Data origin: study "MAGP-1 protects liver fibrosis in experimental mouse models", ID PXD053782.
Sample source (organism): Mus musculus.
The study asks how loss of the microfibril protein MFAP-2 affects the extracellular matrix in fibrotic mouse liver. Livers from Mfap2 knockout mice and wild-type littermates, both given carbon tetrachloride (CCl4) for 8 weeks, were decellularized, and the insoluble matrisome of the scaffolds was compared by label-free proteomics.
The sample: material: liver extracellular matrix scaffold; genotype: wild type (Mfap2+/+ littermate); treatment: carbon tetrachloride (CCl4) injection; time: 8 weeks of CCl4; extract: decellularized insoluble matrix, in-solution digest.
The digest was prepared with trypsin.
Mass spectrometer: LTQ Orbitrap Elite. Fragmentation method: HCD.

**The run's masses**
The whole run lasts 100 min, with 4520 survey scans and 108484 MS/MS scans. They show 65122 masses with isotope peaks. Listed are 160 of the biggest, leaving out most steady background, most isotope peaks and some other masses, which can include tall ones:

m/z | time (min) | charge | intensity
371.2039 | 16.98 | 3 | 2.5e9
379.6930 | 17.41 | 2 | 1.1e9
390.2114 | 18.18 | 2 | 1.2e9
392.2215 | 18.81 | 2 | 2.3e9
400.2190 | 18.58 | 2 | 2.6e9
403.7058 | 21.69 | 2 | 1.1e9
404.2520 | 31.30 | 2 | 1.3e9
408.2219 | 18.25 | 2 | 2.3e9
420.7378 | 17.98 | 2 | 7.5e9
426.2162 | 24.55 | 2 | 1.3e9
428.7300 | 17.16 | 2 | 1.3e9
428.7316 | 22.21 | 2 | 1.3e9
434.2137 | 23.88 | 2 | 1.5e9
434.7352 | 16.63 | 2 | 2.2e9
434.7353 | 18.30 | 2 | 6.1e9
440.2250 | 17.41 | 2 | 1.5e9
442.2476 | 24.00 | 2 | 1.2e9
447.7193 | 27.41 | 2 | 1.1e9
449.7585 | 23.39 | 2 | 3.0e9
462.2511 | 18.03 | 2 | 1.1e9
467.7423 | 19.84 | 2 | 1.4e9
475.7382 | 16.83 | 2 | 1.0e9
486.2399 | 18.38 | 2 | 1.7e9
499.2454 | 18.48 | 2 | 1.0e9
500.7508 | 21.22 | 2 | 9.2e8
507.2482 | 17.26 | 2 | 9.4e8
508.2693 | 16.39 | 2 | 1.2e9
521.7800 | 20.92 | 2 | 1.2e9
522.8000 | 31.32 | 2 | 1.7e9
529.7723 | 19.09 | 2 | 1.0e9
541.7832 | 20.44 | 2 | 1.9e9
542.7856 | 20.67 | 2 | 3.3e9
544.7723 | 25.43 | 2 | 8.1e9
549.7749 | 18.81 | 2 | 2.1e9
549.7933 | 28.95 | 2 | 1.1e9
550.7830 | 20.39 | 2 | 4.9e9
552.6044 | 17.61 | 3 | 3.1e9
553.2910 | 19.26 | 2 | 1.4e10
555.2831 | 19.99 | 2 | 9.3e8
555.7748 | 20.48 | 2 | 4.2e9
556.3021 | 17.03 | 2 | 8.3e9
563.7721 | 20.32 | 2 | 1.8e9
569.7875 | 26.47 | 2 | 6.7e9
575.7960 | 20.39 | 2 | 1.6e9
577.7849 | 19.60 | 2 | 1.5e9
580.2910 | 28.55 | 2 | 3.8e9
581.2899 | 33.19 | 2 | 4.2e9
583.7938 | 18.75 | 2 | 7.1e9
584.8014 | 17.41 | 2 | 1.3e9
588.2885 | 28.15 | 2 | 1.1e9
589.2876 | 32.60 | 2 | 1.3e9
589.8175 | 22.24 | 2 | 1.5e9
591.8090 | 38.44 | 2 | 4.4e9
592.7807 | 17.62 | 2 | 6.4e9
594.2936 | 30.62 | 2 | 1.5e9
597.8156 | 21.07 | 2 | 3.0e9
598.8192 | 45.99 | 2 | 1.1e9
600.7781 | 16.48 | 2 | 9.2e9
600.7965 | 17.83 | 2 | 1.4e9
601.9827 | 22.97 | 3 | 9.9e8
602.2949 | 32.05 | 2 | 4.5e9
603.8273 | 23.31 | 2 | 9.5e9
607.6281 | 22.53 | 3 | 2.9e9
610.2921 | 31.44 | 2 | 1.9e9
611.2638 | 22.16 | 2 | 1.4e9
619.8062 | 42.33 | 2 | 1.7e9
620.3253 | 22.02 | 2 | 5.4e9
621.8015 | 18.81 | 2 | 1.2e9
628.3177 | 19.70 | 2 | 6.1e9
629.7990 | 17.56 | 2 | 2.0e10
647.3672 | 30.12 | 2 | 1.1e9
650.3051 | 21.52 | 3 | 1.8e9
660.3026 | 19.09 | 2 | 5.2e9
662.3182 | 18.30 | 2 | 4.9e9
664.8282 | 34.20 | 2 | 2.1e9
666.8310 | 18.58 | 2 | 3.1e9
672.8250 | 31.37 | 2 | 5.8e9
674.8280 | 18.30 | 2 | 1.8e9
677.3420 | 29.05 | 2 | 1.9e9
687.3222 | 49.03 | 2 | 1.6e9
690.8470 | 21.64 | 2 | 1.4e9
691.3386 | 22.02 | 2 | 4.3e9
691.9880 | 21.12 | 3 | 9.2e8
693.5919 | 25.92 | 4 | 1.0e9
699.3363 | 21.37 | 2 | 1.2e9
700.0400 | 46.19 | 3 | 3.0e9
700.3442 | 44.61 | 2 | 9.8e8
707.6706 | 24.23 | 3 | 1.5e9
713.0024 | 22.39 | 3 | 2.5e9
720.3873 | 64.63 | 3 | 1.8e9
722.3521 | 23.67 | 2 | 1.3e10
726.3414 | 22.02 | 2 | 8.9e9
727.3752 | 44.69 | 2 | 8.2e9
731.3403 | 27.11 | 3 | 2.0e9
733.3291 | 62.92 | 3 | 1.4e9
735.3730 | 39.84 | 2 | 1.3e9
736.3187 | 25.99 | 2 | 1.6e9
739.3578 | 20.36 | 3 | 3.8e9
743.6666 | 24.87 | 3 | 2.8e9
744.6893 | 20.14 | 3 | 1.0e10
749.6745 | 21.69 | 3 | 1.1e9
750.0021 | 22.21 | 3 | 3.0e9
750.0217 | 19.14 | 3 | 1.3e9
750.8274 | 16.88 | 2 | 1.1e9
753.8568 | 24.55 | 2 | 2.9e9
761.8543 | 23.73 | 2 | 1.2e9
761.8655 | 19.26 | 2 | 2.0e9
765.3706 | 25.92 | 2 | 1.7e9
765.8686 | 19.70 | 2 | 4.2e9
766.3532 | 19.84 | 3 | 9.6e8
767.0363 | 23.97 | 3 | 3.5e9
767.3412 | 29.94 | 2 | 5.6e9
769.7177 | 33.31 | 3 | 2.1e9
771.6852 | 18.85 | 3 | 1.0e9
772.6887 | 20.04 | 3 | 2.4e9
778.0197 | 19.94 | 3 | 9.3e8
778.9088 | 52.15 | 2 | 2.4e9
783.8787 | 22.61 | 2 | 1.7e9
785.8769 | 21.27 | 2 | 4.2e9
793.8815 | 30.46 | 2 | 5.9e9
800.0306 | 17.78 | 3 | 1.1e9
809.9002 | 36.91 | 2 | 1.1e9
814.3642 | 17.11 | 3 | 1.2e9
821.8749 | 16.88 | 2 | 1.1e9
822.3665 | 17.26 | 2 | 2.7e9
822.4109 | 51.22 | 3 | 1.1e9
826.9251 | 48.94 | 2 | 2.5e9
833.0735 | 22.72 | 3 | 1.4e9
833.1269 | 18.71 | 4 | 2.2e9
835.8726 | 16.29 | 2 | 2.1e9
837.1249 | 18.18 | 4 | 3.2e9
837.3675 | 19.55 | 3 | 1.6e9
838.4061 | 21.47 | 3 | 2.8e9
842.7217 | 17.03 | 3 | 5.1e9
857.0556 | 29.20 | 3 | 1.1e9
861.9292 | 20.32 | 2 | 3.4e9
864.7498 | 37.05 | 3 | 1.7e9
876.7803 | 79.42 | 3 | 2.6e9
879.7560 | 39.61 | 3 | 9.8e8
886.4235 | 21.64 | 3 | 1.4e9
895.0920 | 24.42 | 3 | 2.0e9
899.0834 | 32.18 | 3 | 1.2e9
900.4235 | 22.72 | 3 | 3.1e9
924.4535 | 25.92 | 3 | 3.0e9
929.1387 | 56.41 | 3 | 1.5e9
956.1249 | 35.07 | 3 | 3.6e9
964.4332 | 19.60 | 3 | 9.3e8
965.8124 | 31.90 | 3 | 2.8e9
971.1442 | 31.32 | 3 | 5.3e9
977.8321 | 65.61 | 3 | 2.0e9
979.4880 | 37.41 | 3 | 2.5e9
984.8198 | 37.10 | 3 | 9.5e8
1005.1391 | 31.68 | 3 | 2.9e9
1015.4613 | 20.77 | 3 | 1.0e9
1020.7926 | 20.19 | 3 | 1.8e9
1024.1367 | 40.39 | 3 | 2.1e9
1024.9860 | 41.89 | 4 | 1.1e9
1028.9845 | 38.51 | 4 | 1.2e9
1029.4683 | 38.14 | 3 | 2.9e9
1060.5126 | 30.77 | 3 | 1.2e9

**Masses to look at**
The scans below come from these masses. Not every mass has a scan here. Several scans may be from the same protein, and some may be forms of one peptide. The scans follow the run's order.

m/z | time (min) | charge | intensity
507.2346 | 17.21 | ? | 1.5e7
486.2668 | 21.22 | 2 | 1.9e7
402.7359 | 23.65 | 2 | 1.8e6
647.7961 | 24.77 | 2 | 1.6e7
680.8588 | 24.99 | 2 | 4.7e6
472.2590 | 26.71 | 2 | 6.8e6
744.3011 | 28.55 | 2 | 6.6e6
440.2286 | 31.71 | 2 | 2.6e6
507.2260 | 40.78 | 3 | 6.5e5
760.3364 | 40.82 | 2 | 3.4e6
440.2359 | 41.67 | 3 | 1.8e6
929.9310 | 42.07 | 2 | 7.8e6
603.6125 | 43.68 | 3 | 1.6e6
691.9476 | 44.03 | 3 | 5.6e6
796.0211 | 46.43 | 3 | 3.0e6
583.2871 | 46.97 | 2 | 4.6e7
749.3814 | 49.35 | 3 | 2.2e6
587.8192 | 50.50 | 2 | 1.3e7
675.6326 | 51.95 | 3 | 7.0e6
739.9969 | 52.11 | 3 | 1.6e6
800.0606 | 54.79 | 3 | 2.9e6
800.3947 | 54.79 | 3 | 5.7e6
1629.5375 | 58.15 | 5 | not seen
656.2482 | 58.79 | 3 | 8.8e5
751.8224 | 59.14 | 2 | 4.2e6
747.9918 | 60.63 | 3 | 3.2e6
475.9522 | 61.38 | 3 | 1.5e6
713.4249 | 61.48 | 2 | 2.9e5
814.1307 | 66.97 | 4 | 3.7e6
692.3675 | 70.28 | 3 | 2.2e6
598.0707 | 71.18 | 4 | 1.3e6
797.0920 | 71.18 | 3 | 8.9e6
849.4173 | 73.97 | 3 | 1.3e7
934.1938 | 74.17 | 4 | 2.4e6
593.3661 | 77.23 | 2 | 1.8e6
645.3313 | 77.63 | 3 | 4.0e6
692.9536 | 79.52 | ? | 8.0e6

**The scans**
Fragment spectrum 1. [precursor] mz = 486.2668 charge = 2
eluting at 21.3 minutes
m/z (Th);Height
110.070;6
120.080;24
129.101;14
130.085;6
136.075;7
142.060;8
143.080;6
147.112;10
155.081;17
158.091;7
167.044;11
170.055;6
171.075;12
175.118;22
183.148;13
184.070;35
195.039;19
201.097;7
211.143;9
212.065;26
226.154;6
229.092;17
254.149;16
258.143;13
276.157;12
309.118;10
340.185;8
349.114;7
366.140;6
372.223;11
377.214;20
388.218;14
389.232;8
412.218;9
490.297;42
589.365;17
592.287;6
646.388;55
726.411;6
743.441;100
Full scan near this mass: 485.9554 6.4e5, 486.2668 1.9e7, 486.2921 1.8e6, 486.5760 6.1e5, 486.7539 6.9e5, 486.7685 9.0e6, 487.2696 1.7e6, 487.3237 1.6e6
Potential peptides:
- NNPGVLTTR [99%]
Marked peaks:
ion	m/z
internal PG	155.081
y1-NH3	158.091
y1	175.118
a2	201.097
b2-NH3	212.065
b2	229.092
internal PGV	254.149
b3-NH3	309.118
b4-NH3	366.140
y7^2	372.223
y3	377.214
y4	490.297
y5	589.365
y6	646.388
y7-NH3	726.411
y7	743.441

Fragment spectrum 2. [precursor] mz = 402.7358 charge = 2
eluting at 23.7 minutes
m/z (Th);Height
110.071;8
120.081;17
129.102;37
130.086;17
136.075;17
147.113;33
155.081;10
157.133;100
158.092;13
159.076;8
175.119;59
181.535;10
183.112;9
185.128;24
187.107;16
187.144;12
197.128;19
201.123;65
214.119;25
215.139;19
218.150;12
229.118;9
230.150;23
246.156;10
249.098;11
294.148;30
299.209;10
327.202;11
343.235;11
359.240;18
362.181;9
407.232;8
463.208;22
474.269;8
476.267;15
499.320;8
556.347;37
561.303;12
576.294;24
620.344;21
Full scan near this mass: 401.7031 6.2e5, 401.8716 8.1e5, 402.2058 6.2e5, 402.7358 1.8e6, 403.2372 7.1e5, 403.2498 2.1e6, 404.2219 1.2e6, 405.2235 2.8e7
Potential peptides:
- ALGGVIM[Oxidation]K [98%]
Marked peaks:
ion	m/z
y1-H2O	129.102
y1-NH3	130.086
y1	147.113
a2	157.133
b2	185.128
internal GGV	214.119
y2-CH4SO	230.150
y2	294.148
internal LGGV	327.202
y3-CH4SO	343.235
y3	407.232
y5-CH4SO	499.320
y6-CH4SO	556.347
y6	620.344

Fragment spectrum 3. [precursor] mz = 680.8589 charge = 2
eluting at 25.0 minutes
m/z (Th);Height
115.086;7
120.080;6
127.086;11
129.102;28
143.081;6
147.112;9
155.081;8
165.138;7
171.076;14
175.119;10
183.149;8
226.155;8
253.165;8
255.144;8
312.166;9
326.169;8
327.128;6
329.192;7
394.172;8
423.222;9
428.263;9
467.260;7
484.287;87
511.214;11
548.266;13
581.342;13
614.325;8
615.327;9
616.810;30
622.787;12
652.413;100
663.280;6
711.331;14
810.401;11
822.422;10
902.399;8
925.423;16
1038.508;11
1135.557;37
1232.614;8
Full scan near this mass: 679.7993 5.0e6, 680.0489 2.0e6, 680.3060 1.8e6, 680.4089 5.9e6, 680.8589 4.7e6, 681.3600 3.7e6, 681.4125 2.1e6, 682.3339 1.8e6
Potential peptides:
- KPPIDVYSGAGEK [99%]
Marked peaks:
ion	m/z
y1-H2O	129.102
y1	147.112
b2	226.155
internal PID	326.169
internal PPID	423.222
y6	548.266
y12^2	616.810
y7	711.331
y8	810.401
y9	925.423
y10	1038.508
y11	1135.557
y12	1232.614

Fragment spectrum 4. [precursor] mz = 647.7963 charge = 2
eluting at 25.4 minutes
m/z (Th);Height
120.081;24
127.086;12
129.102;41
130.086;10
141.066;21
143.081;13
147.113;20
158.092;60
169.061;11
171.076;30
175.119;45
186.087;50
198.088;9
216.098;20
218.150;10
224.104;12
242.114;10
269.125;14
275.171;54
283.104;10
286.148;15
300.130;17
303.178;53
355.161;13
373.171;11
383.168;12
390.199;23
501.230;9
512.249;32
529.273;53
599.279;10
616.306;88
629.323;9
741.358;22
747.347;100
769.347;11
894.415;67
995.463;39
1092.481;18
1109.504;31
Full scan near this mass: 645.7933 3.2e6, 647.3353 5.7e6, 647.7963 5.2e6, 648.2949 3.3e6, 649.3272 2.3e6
Potential peptides:
- NANTFMSPQ[Deamidated]QR [85%]
- NANTFMSPQQ[Deamidated]R [10%]
Too few site-determining ions to place the modification firmly.
Marked peaks (top candidate):
ion	m/z
imm. F	120.081
a2	158.092
b2-NH3	169.061
y1	175.119
b2	186.087
internal NT-H2O	198.088
internal NT	216.098
b3-NH3	283.104
y2-NH3	286.148
b3	300.130
y2	303.178
internal PQ[Deamidated]Q	355.161
b4-H2O	383.168
y4-NH3	512.249
y4	529.273
y5-NH3	599.279
y5	616.306
y6	747.347
y7	894.415
y8	995.463
y9-NH3	1092.481
y9	1109.504

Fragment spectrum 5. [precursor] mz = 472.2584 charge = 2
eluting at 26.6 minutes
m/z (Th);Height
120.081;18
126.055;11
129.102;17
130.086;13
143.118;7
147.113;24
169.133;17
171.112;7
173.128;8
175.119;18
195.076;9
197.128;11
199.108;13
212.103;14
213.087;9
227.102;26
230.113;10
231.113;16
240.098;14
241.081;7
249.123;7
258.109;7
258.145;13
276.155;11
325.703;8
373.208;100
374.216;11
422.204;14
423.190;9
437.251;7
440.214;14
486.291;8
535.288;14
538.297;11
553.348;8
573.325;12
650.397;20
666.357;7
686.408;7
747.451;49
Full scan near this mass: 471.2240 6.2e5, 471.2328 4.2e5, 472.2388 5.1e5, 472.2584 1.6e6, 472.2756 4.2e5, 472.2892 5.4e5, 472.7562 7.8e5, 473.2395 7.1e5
Potential peptides:
- QELSIPEK [99%]
Marked peaks:
ion	m/z
y1-H2O	129.102
y1-NH3	130.086
y1	147.113
a2	230.113
b2-H2O	240.098
b2-NH3	241.081
b2	258.109
y2-H2O	258.145
y2	276.155
y3	373.208
b4-H2O	440.214
y4	486.291
y5	573.325
y6	686.408

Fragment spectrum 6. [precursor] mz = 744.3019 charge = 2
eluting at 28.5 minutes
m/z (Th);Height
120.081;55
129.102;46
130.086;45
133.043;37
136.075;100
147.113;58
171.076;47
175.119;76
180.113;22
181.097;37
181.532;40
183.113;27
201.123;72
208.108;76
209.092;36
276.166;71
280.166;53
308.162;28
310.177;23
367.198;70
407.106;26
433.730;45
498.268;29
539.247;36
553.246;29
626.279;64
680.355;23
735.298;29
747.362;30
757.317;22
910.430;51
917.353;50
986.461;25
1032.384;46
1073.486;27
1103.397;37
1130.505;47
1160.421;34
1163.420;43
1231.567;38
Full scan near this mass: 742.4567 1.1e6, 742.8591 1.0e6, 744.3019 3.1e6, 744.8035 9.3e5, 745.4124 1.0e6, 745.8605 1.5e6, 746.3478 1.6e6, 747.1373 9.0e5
Potential peptides:
- QPVMDC[Carbamidomethyl]MSGDGYK [99%]
Marked peaks:
ion	m/z
y1-H2O	129.102
y1-NH3	130.086
imm. C(cam)	133.043
imm. Y	136.075
y1	147.113
b2-H2O	208.108
b2-NH3	209.092
b3-NH3	308.162
y2	310.177
y3	367.198
internal MDC[Carbamidomethyl]	407.106
y5	539.247
b5-H2O	553.246
y6	626.279
p-H2O^2	735.298
y7	757.317
y8	917.353
y9	1032.384
b10-H2O	1103.397
b11-H2O	1160.421
y10	1163.420
Likely co-fragmented peptide: C[Carbamidomethyl]PTGYYLNEDTR (2+, m/z 744.82): y1 175.119, y2 276.166, y6 747.362, y7 910.430, y8 1073.486, y10 1231.567

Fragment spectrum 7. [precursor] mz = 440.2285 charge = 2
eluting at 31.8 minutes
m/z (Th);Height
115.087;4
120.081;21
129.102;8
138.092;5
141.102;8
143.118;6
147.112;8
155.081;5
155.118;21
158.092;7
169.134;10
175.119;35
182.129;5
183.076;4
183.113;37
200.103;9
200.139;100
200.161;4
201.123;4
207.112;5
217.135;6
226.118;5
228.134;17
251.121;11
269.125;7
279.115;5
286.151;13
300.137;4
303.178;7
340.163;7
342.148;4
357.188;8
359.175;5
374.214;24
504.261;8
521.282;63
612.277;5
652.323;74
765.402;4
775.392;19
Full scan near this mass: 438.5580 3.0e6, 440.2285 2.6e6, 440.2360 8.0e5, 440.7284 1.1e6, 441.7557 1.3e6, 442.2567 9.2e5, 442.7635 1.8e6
Potential peptides:
- NLMFAQR [99%]
Marked peaks:
ion	m/z
imm. F	120.081
y1-NH3	158.092
y1	175.119
internal AQ	200.103
a2	200.139
b2	228.134
internal MF-CO	251.121
internal MF	279.115
y2-NH3	286.151
y2	303.178
b3-NH3	342.148
y3-NH3	357.188
b3	359.175
y3	374.214
y4-NH3	504.261
y4	521.282
y5	652.323
y6	765.402

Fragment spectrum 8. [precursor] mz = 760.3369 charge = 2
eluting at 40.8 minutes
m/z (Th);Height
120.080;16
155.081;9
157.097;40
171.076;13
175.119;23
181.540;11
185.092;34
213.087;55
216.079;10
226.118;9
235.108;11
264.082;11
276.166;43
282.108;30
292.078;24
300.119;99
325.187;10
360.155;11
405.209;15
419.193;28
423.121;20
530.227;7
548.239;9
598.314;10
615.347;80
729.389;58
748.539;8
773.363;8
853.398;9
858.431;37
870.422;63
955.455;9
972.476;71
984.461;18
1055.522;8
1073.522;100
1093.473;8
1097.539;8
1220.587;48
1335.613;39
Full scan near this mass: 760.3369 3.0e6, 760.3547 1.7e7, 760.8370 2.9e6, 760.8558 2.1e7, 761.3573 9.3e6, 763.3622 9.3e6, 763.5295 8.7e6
Potential peptides:
- C[Carbamidomethyl]MMLNPPNVC[Carbamidomethyl]QR [99%]
Marked peaks:
ion	m/z
y1	175.119
a2	264.082
b2	292.078
b3	423.121
y6	773.363
y7-NH3	853.398
y7	870.422
y8	984.461
y9	1097.539
Likely co-fragmented peptide: SPDFTNENPLETR (2+, m/z 760.35): b2 185.092, y2 276.166, b3 300.119, y3 405.209, y5 615.347, y6 729.389, y7 858.431, y8 972.476, y9 1073.522, y10 1220.587, y11 1335.613

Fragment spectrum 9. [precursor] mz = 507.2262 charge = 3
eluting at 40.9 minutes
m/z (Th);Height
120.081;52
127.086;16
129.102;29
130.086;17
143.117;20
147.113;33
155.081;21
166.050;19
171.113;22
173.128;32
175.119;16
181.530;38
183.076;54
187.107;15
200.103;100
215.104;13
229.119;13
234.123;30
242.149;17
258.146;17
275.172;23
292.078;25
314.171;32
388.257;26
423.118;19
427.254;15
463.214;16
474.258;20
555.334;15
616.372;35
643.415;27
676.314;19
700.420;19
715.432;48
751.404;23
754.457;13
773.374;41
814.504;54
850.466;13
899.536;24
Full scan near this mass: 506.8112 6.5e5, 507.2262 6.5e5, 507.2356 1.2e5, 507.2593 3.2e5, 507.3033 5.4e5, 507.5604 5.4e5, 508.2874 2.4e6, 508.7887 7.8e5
Same neutral mass as scan 8, at another charge and at about the same time. Shared peaks include scan 8's b2, b3, y1 and y6.
Potential peptides:
- C[Carbamidomethyl]MMLNPPNVC[Carbamidomethyl]QR [90%]
Marked peaks:
ion	m/z
y1	175.119
b2	292.078
b3	423.118
y3	463.214
y5	676.314
y6	773.374

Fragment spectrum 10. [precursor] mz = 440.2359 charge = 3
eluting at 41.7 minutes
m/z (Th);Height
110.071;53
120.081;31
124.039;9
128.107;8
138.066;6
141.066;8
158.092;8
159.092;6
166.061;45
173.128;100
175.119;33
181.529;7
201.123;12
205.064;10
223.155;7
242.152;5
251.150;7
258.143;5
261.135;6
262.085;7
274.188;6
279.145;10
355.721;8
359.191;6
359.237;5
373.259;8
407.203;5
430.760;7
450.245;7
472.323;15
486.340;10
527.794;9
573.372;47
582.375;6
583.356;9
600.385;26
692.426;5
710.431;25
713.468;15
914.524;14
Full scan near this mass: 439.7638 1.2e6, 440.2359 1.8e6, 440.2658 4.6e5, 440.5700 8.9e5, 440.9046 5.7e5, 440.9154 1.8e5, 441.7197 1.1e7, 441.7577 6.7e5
Potential peptides:
- SLGM[Oxidation]GFHSLVVR [99%]
Marked peaks:
ion	m/z
imm. H	110.071
imm. F	120.081
y1-NH3	158.092
a2	173.128
y1	175.119
b2	201.123
internal GM[Oxidation]	205.064
b3	258.143
internal GM[Oxidation]G	262.085
y2	274.188
y6^2	355.721
y3	373.259
y4	486.340
y5	573.372
y6-H2O	692.426
y6	710.431
y8	914.524

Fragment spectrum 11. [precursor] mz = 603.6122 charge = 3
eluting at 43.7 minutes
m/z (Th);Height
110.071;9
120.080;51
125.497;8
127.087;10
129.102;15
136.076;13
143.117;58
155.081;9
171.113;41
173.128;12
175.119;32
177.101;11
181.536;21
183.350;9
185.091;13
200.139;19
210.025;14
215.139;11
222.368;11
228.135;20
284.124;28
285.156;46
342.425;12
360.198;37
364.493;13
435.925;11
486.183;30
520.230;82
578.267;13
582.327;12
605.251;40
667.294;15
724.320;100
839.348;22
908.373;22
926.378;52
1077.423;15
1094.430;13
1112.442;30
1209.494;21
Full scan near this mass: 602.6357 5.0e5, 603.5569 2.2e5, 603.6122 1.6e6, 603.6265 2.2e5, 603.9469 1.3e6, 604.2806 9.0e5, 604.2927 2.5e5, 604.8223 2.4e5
Potential peptides:
- GLNLTTPGESDGFC[Carbamidomethyl]ANR [99%]
Marked peaks:
ion	m/z
imm. F	120.080
internal PG-CO	127.087
a2	143.117
internal PG	155.081
b2	171.113
y1	175.119
internal LN-CO	200.139
internal LT	215.139
internal LN	228.135
internal PGE	284.124
b3	285.156
y3	360.198
internal PGESD	486.183
y4	520.230
b6-H2O	582.327
y11^2	605.251
y5	667.294
y6	724.320
y7	839.348
y8-H2O	908.373
y8	926.378
y10-H2O	1094.430
y10	1112.442
y11	1209.494

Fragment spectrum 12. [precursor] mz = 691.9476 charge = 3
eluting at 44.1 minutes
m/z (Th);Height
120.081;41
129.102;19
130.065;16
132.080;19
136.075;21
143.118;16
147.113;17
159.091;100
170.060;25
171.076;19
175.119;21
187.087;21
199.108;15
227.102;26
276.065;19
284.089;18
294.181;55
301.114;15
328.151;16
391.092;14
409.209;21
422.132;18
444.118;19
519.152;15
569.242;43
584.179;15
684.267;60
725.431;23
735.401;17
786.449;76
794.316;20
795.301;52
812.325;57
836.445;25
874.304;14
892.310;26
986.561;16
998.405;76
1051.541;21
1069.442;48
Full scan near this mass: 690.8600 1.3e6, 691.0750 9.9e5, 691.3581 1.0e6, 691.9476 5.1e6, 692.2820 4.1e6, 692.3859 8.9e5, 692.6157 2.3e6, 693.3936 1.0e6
Potential peptides:
- EGN[Deamidated]C[Carbamidomethyl]SAQSGLAWQDC[Carbamidomethyl]DFK [80%]
- EGNC[Carbamidomethyl]SAQ[Deamidated]SGLAWQDC[Carbamidomethyl]DFK [15%]
Too few site-determining ions to place the modification firmly.
Marked peaks (top candidate):
ion	m/z
imm. F	120.081
y1-H2O	129.102
y1	147.113
imm. W	159.091
internal N[Deamidated]C[Carbamidomethyl]	276.065
b3-H2O	284.089
y2	294.181
internal DC[Carbamidomethyl]D	391.092
y3	409.209
b4-H2O	444.118
internal QDC[Carbamidomethyl]D	519.152
y4	569.242
y5	684.267
y6-H2O	794.316
y6-NH3	795.301
y6	812.325
b9-H2O	874.304
b9	892.310
y7	998.405
y8	1069.442

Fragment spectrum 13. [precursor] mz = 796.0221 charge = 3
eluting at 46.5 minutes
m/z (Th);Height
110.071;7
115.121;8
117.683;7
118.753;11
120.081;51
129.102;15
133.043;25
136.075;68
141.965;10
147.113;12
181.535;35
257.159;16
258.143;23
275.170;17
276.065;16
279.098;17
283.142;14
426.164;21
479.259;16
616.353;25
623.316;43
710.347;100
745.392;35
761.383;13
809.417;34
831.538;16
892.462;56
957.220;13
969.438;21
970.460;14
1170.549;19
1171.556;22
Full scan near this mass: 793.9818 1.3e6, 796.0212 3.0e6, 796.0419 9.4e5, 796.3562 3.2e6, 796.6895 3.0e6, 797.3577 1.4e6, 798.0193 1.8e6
Potential peptides:
- KLM[Oxidation]NIEFYDC[Carbamidomethyl]SC[Carbamidomethyl]VSGSGFQK [99%]
Marked peaks:
ion	m/z
imm. F	120.081
y1-H2O	129.102
imm. C(cam)	133.043
imm. Y	136.075
y1	147.113
y2-H2O	257.159
y2-NH3	258.143
y2	275.170
internal DC[Carbamidomethyl]	276.065
internal YD	279.098
internal FYD	426.164
y4	479.259
b5	616.353
y6	623.316
y7	710.347
b6	745.392
y8	809.417
b7	892.462
y9	969.438
b9	1170.549
b9+i	1171.556

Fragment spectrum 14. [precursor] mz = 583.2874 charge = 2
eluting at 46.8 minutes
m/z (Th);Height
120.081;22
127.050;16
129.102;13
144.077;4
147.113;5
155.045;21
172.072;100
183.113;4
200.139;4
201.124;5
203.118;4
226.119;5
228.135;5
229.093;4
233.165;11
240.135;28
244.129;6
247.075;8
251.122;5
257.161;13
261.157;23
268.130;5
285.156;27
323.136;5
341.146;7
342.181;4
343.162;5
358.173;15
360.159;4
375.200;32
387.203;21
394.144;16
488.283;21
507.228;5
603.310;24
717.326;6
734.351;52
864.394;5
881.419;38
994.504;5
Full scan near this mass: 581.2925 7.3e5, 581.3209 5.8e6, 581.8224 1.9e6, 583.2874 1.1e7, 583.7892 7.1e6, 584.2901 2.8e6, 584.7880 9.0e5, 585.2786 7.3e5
Potential peptides:
- GNLFMDINNK [99%]
Marked peaks:
ion	m/z
imm. F	120.081
y1-H2O	129.102
a2	144.077
y1	147.113
b2-NH3	155.045
b2	172.072
internal NL-CO	200.139
internal NL	228.135
internal NN	229.093
y2-NH3	244.129
internal MD	247.075
a3	257.161
y2	261.157
b3-NH3	268.130
b3	285.156
internal DIN	343.162
y3-NH3	358.173
internal MDI	360.159
y3	375.200
internal FMD	394.144
y4	488.283
internal LFMD	507.228
y5	603.310
y6-NH3	717.326
y6	734.351
y7-NH3	864.394
y7	881.419
y8	994.504

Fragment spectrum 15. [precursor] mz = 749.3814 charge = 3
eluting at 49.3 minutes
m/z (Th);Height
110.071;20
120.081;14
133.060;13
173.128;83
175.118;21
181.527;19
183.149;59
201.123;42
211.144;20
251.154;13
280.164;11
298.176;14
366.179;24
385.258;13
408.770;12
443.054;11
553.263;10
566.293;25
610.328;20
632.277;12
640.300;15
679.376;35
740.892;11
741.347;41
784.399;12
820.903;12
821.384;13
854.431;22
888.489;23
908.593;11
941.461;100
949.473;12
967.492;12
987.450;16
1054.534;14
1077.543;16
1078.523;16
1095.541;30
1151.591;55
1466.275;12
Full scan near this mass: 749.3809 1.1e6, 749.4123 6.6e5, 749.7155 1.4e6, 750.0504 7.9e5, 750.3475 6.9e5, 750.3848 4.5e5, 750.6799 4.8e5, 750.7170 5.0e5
Potential peptides:
- TVDLHISNSQPISLTSDQYK [99%]
Marked peaks:
ion	m/z
imm. H	110.071
a2	173.128
internal PI-CO	183.149
b2	201.123
internal PI	211.144
internal PIS-H2O	280.164
internal PIS	298.176
internal DLH	366.179
y4	553.263
b5	566.293
y5	640.300
b6	679.376
y6	741.347
y14^2	784.399
y7	854.431
y8	941.461
b9-H2O	949.473
b9	967.492
y9	1054.534
b10-H2O	1077.543
b10-NH3	1078.523
b10	1095.541
y10	1151.591

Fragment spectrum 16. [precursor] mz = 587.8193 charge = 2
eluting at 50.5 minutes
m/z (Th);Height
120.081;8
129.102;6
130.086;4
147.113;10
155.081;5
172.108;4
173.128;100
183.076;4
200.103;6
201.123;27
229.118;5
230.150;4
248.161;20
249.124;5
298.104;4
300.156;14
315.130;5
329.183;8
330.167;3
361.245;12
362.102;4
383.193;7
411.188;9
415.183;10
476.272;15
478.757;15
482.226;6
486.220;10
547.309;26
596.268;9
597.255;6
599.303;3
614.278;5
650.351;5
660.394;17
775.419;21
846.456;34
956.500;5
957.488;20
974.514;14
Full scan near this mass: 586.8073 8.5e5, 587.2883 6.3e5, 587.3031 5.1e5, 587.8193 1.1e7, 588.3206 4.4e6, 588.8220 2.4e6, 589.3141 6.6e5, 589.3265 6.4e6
Potential peptides:
- SLQADLADITK [99%]
Marked peaks:
ion	m/z
y1-H2O	129.102
y1-NH3	130.086
y1	147.113
internal QA-CO	172.108
a2	173.128
internal QA	200.103
b2	201.123
internal DL	229.118
y2-H2O	230.150
y2	248.161
internal ADL	300.156
internal QAD	315.130
b3	329.183
internal DIT	330.167
y3	361.245
b4-NH3	383.193
internal DLAD	415.183
y4	476.272
y9-H2O^2	478.757
y5	547.309
y6	660.394
y7	775.419
y8	846.456
y9-H2O	956.500
y9-NH3	957.488
y9	974.514

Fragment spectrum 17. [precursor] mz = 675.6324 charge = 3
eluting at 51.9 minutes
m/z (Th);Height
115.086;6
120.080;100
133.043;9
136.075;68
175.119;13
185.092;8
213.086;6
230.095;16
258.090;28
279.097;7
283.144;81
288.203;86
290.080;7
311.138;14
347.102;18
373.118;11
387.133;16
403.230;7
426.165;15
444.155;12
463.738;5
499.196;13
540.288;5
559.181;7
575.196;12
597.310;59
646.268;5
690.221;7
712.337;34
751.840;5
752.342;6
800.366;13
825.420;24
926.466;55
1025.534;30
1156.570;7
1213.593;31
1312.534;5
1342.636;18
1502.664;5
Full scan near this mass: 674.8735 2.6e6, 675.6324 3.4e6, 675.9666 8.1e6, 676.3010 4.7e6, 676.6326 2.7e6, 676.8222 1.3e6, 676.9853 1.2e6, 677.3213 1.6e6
Potential peptides:
- FYDPC[Carbamidomethyl]EGMVTLDGHDIR [99%]
Marked peaks:
ion	m/z
imm. F	120.080
imm. C(cam)	133.043
imm. Y	136.075
y1	175.119
internal DP-CO	185.092
internal DP	213.086
internal PC[Carbamidomethyl]-CO	230.095
internal PC[Carbamidomethyl]	258.090
internal YD	279.097
a2	283.144
y2	288.203
internal C[Carbamidomethyl]E	290.080
b2	311.138
internal C[Carbamidomethyl]EG	347.102
internal DPC[Carbamidomethyl]	373.118
internal PC[Carbamidomethyl]E	387.133
y3	403.230
b3	426.165
internal PC[Carbamidomethyl]EG	444.155
y8^2	463.738
y4	540.288
internal PC[Carbamidomethyl]EGM	575.196
y5	597.310
y6	712.337
y13^2	751.840
y13^2+i	752.342
y14^2	800.366
y7	825.420
y8	926.466
y9	1025.534
y10	1156.570
y11	1213.593
y12	1342.636
y13	1502.664

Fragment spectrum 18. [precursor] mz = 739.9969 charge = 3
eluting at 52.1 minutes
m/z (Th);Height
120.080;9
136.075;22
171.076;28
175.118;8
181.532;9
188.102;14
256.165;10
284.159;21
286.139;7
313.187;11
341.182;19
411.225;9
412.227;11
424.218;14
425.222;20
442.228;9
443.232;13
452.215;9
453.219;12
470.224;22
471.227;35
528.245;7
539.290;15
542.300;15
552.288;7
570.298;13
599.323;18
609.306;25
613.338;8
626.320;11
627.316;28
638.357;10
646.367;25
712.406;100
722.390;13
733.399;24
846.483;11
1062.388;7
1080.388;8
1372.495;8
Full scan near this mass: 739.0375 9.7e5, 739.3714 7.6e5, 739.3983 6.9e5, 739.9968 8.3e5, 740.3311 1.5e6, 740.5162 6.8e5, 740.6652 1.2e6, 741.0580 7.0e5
Potential peptides:
- YESHESMESYEISPFINR [90%]
Marked peaks:
ion	m/z
imm. F	120.080
imm. Y	136.075
y1	175.118
y5	646.367
y6	733.399
y7	846.483
b9-H2O	1062.388
b9	1080.388
b11	1372.495

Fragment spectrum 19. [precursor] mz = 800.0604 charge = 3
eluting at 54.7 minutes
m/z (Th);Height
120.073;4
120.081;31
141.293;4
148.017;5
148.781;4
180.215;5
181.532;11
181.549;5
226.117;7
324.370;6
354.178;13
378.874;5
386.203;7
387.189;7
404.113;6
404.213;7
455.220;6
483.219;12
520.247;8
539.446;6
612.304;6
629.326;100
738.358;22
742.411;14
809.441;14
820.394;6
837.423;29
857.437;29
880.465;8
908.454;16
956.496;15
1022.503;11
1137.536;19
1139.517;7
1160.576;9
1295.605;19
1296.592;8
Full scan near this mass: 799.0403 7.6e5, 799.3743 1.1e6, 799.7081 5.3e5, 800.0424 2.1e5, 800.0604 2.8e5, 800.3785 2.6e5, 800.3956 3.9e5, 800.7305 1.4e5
Potential peptides:
- YRAEFAVANDTGFVDIPQQEK [99%]
Marked peaks:
ion	m/z
imm. F	120.081
internal PQ	226.117
internal PQQ	354.178
y3-H2O	386.203
y3-NH3	387.189
y3	404.213
internal PQQE	483.219
b4	520.247
y5-NH3	612.304
y5	629.326
b6	738.358
y6	742.411
b7-NH3	820.394
b7	837.423
y7	857.437
a8	880.465
b8	908.454
y8	956.496
b9	1022.503
b10	1137.536
y10	1160.576
b12	1295.605

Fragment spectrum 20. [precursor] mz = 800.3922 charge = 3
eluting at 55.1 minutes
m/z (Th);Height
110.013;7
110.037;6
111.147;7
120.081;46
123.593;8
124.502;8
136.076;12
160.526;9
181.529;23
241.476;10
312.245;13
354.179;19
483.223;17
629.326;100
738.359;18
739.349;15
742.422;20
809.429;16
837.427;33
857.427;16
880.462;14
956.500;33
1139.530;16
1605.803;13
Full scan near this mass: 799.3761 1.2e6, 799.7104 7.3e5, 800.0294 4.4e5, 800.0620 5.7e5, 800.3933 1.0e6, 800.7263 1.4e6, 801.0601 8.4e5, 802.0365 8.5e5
Potential peptides:
- YRAEFAVANDTGFVDIPQQEK at M+1 [75%]
- YRAEFAVAN[Deamidated]DTGFVDIPQQEK [15%]
Either deamidation, or the instrument picked a heavier isotope.
Marked peaks (top candidate):
ion	m/z
imm. F	120.081
imm. Y	136.076
internal PQQ	354.179
internal PQQE	483.223
y5	629.326
b6	738.359
y6	742.422
a7	809.429
b7	837.427
y7	857.427
y8	956.500

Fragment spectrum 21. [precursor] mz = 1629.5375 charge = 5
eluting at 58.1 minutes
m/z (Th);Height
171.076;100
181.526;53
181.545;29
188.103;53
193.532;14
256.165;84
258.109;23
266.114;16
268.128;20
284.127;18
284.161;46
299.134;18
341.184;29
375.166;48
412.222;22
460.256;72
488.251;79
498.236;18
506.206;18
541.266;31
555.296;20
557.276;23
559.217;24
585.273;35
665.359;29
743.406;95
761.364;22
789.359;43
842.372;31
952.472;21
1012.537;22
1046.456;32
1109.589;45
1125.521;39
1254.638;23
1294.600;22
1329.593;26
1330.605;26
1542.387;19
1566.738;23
Potential peptides: none found

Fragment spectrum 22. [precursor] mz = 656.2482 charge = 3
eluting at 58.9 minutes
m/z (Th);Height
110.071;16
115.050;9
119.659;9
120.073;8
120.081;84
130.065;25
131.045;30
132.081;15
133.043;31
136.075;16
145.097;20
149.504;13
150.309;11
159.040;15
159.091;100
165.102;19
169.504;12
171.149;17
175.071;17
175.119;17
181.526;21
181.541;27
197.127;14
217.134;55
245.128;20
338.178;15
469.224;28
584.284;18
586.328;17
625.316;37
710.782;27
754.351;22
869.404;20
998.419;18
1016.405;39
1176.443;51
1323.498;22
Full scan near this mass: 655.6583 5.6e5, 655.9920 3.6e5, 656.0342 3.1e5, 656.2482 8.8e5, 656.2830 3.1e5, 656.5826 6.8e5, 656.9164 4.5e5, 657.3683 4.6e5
Potential peptides: none found

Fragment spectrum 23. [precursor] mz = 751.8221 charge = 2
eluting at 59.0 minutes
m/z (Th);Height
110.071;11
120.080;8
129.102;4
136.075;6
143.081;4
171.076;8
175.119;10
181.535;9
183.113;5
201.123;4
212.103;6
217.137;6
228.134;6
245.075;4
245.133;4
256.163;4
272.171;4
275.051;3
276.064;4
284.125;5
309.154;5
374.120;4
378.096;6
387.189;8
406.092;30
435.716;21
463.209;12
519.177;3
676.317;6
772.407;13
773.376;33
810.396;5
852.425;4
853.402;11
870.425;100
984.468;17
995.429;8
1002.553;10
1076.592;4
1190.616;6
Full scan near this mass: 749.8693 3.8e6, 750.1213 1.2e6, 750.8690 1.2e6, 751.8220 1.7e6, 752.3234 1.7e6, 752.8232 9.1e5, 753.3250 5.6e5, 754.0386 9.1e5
Compared with scan 9, this peptide measures about 17.03 Da lighter. The peaks in common include that scan's y1, y3, y5 and y6. Shifted by that mass: scan 9's b2 to 275.051, b3 to 406.092.
Potential peptides:
- C[Pyro-carbamidomethyl]MMLNPPNVC[Carbamidomethyl]QR [75%]
Marked peaks:
ion	m/z
y1	175.119
internal NP	212.103
internal ML-CO	217.137
internal LN	228.134
internal ML	245.133
b2	275.051
internal NPP	309.154
a3	378.096
y6^2	387.189
b3	406.092
y7^2	435.716
y3	463.209
b4	519.177
y5	676.317
y6	773.376
y7-NH3	853.402
y7	870.425
y8	984.468

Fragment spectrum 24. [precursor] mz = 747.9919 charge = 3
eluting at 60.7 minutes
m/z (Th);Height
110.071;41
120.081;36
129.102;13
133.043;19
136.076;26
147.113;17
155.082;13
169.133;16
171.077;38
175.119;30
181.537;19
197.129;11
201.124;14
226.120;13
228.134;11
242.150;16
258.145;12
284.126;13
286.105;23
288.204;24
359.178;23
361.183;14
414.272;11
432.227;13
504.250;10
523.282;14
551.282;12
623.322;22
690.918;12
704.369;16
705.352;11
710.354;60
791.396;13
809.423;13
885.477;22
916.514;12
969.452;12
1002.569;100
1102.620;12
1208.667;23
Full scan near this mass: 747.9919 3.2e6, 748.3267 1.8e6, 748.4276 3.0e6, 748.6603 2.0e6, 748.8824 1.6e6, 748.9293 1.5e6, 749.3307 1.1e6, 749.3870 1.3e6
Against scan 13, this peptide measures about 144.09 Da lighter. The peaks in common include that scan's y1, y6, y7, y8 and y9.
Potential peptides:
- LMNIEFYDC[Carbamidomethyl]SC[Carbamidomethyl]VSGSGFQK [90%]
Marked peaks:
ion	m/z
imm. F	120.081
y1-H2O	129.102
imm. C(cam)	133.043
imm. Y	136.076
y1	147.113
y2-NH3	258.145
b3	359.178
internal NIEF	504.250
y6	623.322
y7	710.354
y8	809.423
y9	969.452

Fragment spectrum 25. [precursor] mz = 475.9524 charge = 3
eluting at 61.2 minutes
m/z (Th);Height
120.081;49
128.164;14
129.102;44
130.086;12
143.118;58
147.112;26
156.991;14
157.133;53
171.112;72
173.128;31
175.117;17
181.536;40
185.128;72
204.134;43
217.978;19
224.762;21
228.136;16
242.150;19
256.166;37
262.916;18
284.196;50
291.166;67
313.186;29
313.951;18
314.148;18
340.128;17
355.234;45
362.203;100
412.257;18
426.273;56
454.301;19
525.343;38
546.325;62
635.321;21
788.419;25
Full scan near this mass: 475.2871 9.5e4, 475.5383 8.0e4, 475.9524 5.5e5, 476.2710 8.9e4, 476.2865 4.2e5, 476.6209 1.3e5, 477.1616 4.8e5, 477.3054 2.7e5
Potential peptides:
- VAIAVAINQAIASGK [99%]
Marked peaks:
ion	m/z
y1-H2O	129.102
y1-NH3	130.086
a2	143.118
y1	147.112
internal AI-CO	157.133
b2	171.112
internal AI	185.128
y2	204.134
internal IN	228.136
internal AVA	242.150
internal AIA	256.166
b3	284.196
y3	291.166
internal QAI	313.186
internal NQA	314.148
b4	355.234
y4	362.203
b5	454.301
b6	525.343
y6	546.325
y8	788.419

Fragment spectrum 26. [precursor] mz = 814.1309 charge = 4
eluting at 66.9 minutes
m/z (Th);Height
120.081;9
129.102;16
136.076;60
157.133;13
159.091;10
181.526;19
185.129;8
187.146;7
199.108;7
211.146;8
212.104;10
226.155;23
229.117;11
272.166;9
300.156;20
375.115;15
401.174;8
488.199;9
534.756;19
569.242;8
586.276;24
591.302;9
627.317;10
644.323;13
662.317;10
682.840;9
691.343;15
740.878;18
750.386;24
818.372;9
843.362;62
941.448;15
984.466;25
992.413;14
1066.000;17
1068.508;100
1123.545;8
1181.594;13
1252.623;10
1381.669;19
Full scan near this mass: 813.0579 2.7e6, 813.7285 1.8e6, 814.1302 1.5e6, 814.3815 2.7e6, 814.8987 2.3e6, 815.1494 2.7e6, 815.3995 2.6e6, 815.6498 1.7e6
Potential peptides:
- IAN[Deamidated]FSQSC[Carbamidomethyl]TLYSGDDLVEALPKPC[Carbamidomethyl]PGC[Carbamidomethyl]PR [90%]
Marked peaks:
ion	m/z
imm. F	120.081
imm. Y	136.076
a2	157.133
b2	185.129
internal LP	211.146
internal PK	226.155
internal DL	229.117
b3	300.156
internal SGDD	375.115
y9^2	534.756
y5-NH3	569.242
y5	586.276
y10^2	591.302
b6	662.317
y12^2	691.343
y13^2	740.878
y7	843.362
y18^2	984.466
b9-H2O	992.413
y19^2	1066.000
y9	1068.508
y10	1181.594
y11	1252.623
y12	1381.669

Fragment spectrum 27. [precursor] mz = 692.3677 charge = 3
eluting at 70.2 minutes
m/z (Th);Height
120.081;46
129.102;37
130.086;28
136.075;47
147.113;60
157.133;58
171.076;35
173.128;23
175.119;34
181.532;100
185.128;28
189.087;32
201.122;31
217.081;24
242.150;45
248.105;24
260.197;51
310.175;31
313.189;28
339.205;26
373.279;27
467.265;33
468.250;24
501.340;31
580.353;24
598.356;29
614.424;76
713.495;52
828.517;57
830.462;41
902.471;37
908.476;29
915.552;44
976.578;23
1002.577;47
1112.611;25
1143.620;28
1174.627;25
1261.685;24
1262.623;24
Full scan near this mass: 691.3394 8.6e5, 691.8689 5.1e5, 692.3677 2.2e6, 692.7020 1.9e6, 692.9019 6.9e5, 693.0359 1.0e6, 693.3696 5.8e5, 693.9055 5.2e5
Potential peptides:
- ALQTALSESGDSSDVLQILK [99%]
Marked peaks:
ion	m/z
y1-H2O	129.102
y1-NH3	130.086
y1	147.113
a2	157.133
internal LS-CO	173.128
b2	185.128
internal SE-CO	189.087
internal LS	201.122
internal SE	217.081
internal LQ	242.150
y2	260.197
b3	313.189
y3	373.279
b5-H2O	467.265
b5-NH3	468.250
y4	501.340
b6-H2O	580.353
b6	598.356
y5	614.424
y6	713.495
y7	828.517
y8	915.552
y9	1002.577
y11	1174.627

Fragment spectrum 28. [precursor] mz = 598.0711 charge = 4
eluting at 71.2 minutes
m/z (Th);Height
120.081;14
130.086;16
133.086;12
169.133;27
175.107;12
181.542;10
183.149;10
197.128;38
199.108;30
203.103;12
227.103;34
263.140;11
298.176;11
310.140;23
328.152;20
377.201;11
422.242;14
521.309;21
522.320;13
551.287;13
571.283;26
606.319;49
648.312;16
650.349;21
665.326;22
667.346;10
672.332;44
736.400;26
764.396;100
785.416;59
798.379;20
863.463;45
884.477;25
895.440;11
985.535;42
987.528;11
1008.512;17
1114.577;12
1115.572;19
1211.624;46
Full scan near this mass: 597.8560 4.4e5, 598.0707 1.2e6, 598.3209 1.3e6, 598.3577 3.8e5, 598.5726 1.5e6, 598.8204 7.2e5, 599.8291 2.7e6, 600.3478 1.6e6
Potential peptides:
- VPPGGLENVLTTPETVLTGHTEK [98%]
Marked peaks:
ion	m/z
y1-NH3	130.086
a2	169.133
internal TT-CO	175.107
b2	197.128
internal TP	199.108
internal TT	203.103
internal PE	227.103
y6-NH3^2	328.152
y3	377.201
internal PPGGL	422.242
b6	521.309
y5	571.283
y11^2	606.319
b7	650.349
y6	672.332
a8	736.400
b8	764.396
y7	785.416
b9	863.463
y8	884.477
y9	985.535
y10	1114.577
y11	1211.624

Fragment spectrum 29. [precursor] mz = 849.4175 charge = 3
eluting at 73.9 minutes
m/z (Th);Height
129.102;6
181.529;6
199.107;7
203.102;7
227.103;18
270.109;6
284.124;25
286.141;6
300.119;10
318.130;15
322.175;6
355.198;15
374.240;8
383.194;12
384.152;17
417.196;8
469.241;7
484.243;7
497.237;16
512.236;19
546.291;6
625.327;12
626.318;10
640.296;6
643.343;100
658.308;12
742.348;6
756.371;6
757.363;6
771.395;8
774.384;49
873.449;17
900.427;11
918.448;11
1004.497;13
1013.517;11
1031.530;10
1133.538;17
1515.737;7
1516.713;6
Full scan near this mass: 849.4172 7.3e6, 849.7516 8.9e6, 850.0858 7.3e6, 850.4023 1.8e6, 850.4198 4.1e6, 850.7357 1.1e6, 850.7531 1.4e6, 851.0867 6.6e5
Potential peptides: unassigned

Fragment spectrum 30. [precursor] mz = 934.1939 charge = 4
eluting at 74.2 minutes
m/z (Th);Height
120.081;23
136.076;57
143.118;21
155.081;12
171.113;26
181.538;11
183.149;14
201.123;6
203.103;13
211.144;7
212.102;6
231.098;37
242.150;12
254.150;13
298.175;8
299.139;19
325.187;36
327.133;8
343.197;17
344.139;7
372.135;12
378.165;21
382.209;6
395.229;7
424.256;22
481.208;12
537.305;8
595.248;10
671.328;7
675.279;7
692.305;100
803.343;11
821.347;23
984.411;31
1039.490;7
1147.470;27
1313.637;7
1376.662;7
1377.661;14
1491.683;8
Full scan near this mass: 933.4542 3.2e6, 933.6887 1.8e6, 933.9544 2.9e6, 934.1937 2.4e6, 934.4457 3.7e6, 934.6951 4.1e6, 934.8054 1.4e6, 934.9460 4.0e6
Potential peptides:
- AVATVGPISVAMDASHPSLQFYSSGIYYEPNC[Carbamidomethyl]SSK [90%]
Marked peaks:
ion	m/z
imm. F	120.081
imm. Y	136.076
a2	143.118
internal GP	155.081
b2	171.113
internal PI-CO	183.149
internal TV	201.123
internal PI	211.144
internal PN	212.102
b3	242.150
internal VGP	254.150
internal PIS	298.175
internal YY-CO	299.139
b4-H2O	325.187
internal YY	327.133
b4	343.197
internal PNC[Carbamidomethyl]	372.135
b5-H2O	424.256
y4	481.208
y5	595.248
y6-NH3	675.279
y6	692.305
y7-H2O	803.343
y7	821.347
y8	984.411
y9	1147.470

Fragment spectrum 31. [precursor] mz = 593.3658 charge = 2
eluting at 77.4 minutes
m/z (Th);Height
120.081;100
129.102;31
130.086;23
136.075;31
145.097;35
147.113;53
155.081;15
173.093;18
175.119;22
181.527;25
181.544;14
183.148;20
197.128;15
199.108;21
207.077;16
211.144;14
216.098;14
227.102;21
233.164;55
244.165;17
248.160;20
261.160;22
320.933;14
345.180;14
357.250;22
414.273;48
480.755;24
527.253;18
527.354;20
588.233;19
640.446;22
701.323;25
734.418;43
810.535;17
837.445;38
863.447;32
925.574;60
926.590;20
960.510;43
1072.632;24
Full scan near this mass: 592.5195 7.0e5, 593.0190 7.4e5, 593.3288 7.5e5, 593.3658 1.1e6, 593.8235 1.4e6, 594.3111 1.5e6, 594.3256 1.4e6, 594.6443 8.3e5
Potential peptides:
- LFDGLILGPLK [99%]
Marked peaks:
ion	m/z
imm. F	120.081
y1-H2O	129.102
y1-NH3	130.086
y1	147.113
internal GP	155.081
internal PL-CO	183.148
internal PL	211.144
a2	233.164
b2	261.160
y3	357.250
y4	414.273
y5	527.354
y6	640.446
y8	810.535
y9	925.574
y10	1072.632

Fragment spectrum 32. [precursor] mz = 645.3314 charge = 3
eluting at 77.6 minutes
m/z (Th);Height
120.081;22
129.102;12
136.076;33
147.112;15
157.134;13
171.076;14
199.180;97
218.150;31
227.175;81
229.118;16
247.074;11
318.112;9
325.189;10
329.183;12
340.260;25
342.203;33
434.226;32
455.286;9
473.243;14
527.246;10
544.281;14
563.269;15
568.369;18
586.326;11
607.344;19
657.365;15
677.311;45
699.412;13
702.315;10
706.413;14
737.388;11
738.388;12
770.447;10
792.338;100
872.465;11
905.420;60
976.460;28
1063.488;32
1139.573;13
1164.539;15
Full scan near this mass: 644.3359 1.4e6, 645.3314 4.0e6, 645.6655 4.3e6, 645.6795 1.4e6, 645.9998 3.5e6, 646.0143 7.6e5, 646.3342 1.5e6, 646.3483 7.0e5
Potential peptides:
- ILLLDMATSALDNESEAK [99%]
Marked peaks:
ion	m/z
y1-H2O	129.102
y1	147.112
a2	199.180
y2	218.150
b2	227.175
internal LD	229.118
internal DM	247.074
internal DMA	318.112
y3-H2O	329.183
b3	340.260
internal LLD	342.203
y4	434.226
internal LLLD	455.286
internal LLDM	473.243
y5	563.269
b5	568.369
y6	677.311
b6	699.412
b7	770.447
y7	792.338
y8	905.420
y9	976.460
y10	1063.488
y11	1164.539

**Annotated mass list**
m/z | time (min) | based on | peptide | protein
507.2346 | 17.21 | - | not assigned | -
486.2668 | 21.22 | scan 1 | NNPGVLTTR | Abcb11
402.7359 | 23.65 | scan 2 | ALGGVIM[Oxidation]K | Slco1b2
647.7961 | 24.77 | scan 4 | NANTFMSPQ[Deamidated]QR (site uncertain) | Mgp
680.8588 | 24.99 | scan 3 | KPPIDVYSGAGEK | Abcb11
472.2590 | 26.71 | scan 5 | QELSIPEK | Abcb11
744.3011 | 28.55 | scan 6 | QPVMDC[Carbamidomethyl]MSGDGYK | Abcb11
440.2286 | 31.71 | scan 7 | NLMFAQR | Abcb11
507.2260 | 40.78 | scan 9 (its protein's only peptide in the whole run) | C[Carbamidomethyl]MMLNPPNVC[Carbamidomethyl]QR | Slpi (rests on one peptide)
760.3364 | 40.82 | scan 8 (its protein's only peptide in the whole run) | C[Carbamidomethyl]MMLNPPNVC[Carbamidomethyl]QR | Slpi (rests on one peptide)
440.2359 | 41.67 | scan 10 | SLGM[Oxidation]GFHSLVVR | Slco1b2
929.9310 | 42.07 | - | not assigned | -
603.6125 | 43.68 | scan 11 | GLNLTTPGESDGFC[Carbamidomethyl]ANR | Coro7
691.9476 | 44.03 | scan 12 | EGN[Deamidated]C[Carbamidomethyl]SAQSGLAWQDC[Carbamidomethyl]DFK (site uncertain) | Kng1
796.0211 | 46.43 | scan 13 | KLM[Oxidation]NIEFYDC[Carbamidomethyl]SC[Carbamidomethyl]VSGSGFQK | Slco1b2
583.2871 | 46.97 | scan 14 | GNLFMDINNK | Kng1
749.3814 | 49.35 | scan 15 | TVDLHISNSQPISLTSDQYK | Irf3
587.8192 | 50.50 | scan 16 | SLQADLADITK | Nat8f2
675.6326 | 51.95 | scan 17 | FYDPC[Carbamidomethyl]EGMVTLDGHDIR | Abcb11
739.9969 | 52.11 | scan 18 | YESHESMESYEISPFINR | Mgp
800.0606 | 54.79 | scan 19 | YRAEFAVANDTGFVDIPQQEK | Ctsl
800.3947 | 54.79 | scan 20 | YRAEFAVANDTGFVDIPQQEK at M+1 (uncertain) | Ctsl
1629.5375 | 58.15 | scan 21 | not assigned | -
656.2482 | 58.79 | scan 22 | not assigned | -
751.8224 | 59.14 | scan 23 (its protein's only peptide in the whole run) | C[Pyro-carbamidomethyl]MMLNPPNVC[Carbamidomethyl]QR (uncertain) | Slpi, if the peptide is right (rests on one peptide)
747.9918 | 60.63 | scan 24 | LMNIEFYDC[Carbamidomethyl]SC[Carbamidomethyl]VSGSGFQK | Slco1b2
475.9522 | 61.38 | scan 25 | VAIAVAINQAIASGK | Uroc1
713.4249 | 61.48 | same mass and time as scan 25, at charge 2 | VAIAVAINQAIASGK | Uroc1
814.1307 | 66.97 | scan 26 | IAN[Deamidated]FSQSC[Carbamidomethyl]TLYSGDDLVEALPKPC[Carbamidomethyl]PGC[Carbamidomethyl]PR | Kng1
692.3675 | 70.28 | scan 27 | ALQTALSESGDSSDVLQILK | Tradd
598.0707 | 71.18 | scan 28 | VPPGGLENVLTTPETVLTGHTEK | Coro7
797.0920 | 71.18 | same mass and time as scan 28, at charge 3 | VPPGGLENVLTTPETVLTGHTEK | Coro7
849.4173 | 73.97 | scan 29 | not assigned | -
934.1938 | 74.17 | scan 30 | AVATVGPISVAMDASHPSLQFYSSGIYYEPNC[Carbamidomethyl]SSK | Ctsl
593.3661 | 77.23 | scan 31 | LFDGLILGPLK | Irf3
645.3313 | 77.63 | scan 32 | ILLLDMATSALDNESEAK | Abcb11
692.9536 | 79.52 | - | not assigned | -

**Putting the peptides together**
- Scans 1, 3, 5, 6, 7, 17 and 32: 7 peptides of Bile salt export pump (Abcb11, Q9QY30). These scans cover residues 98-105, 307-313, 400-412, 471-487, 579-596, 852-860 and 1058-1070 of its 1321 residues.
- Scans 2, 10, 13 and 24: 4 peptides of Solute carrier organic anion transporter family member 1B2 (Slco1b2, Q9JJL3). These scans cover residues 40-47, 492-511 and 565-576 of its 689 residues.
- Scans 4 and 18: 2 peptides of Matrix Gla protein (Mgp, P19788). These scans cover residues 20-37 and 39-49 of its 104 residues.
- Scans 11 and 28: 2 peptides of Coronin-7 (Coro7, Q9D2V7). These scans cover residues 489-505 and 571-593 of its 922 residues.
- Scans 12, 14 and 26: 3 peptides of Kininogen-1 (Kng1, O08677). These scans cover residues 80-97 and 230-268 of its 661 residues.
- Scans 15 and 31: 2 peptides of Interferon regulatory factor 3 (Irf3, P70671). These scans cover residues 142-152 and 382-401 of its 419 residues.
- Scans 19, 20 and 30: 2 peptides of Procathepsin L (Ctsl, P06797). These scans cover residues 213-233 and 238-272 of its 334 residues.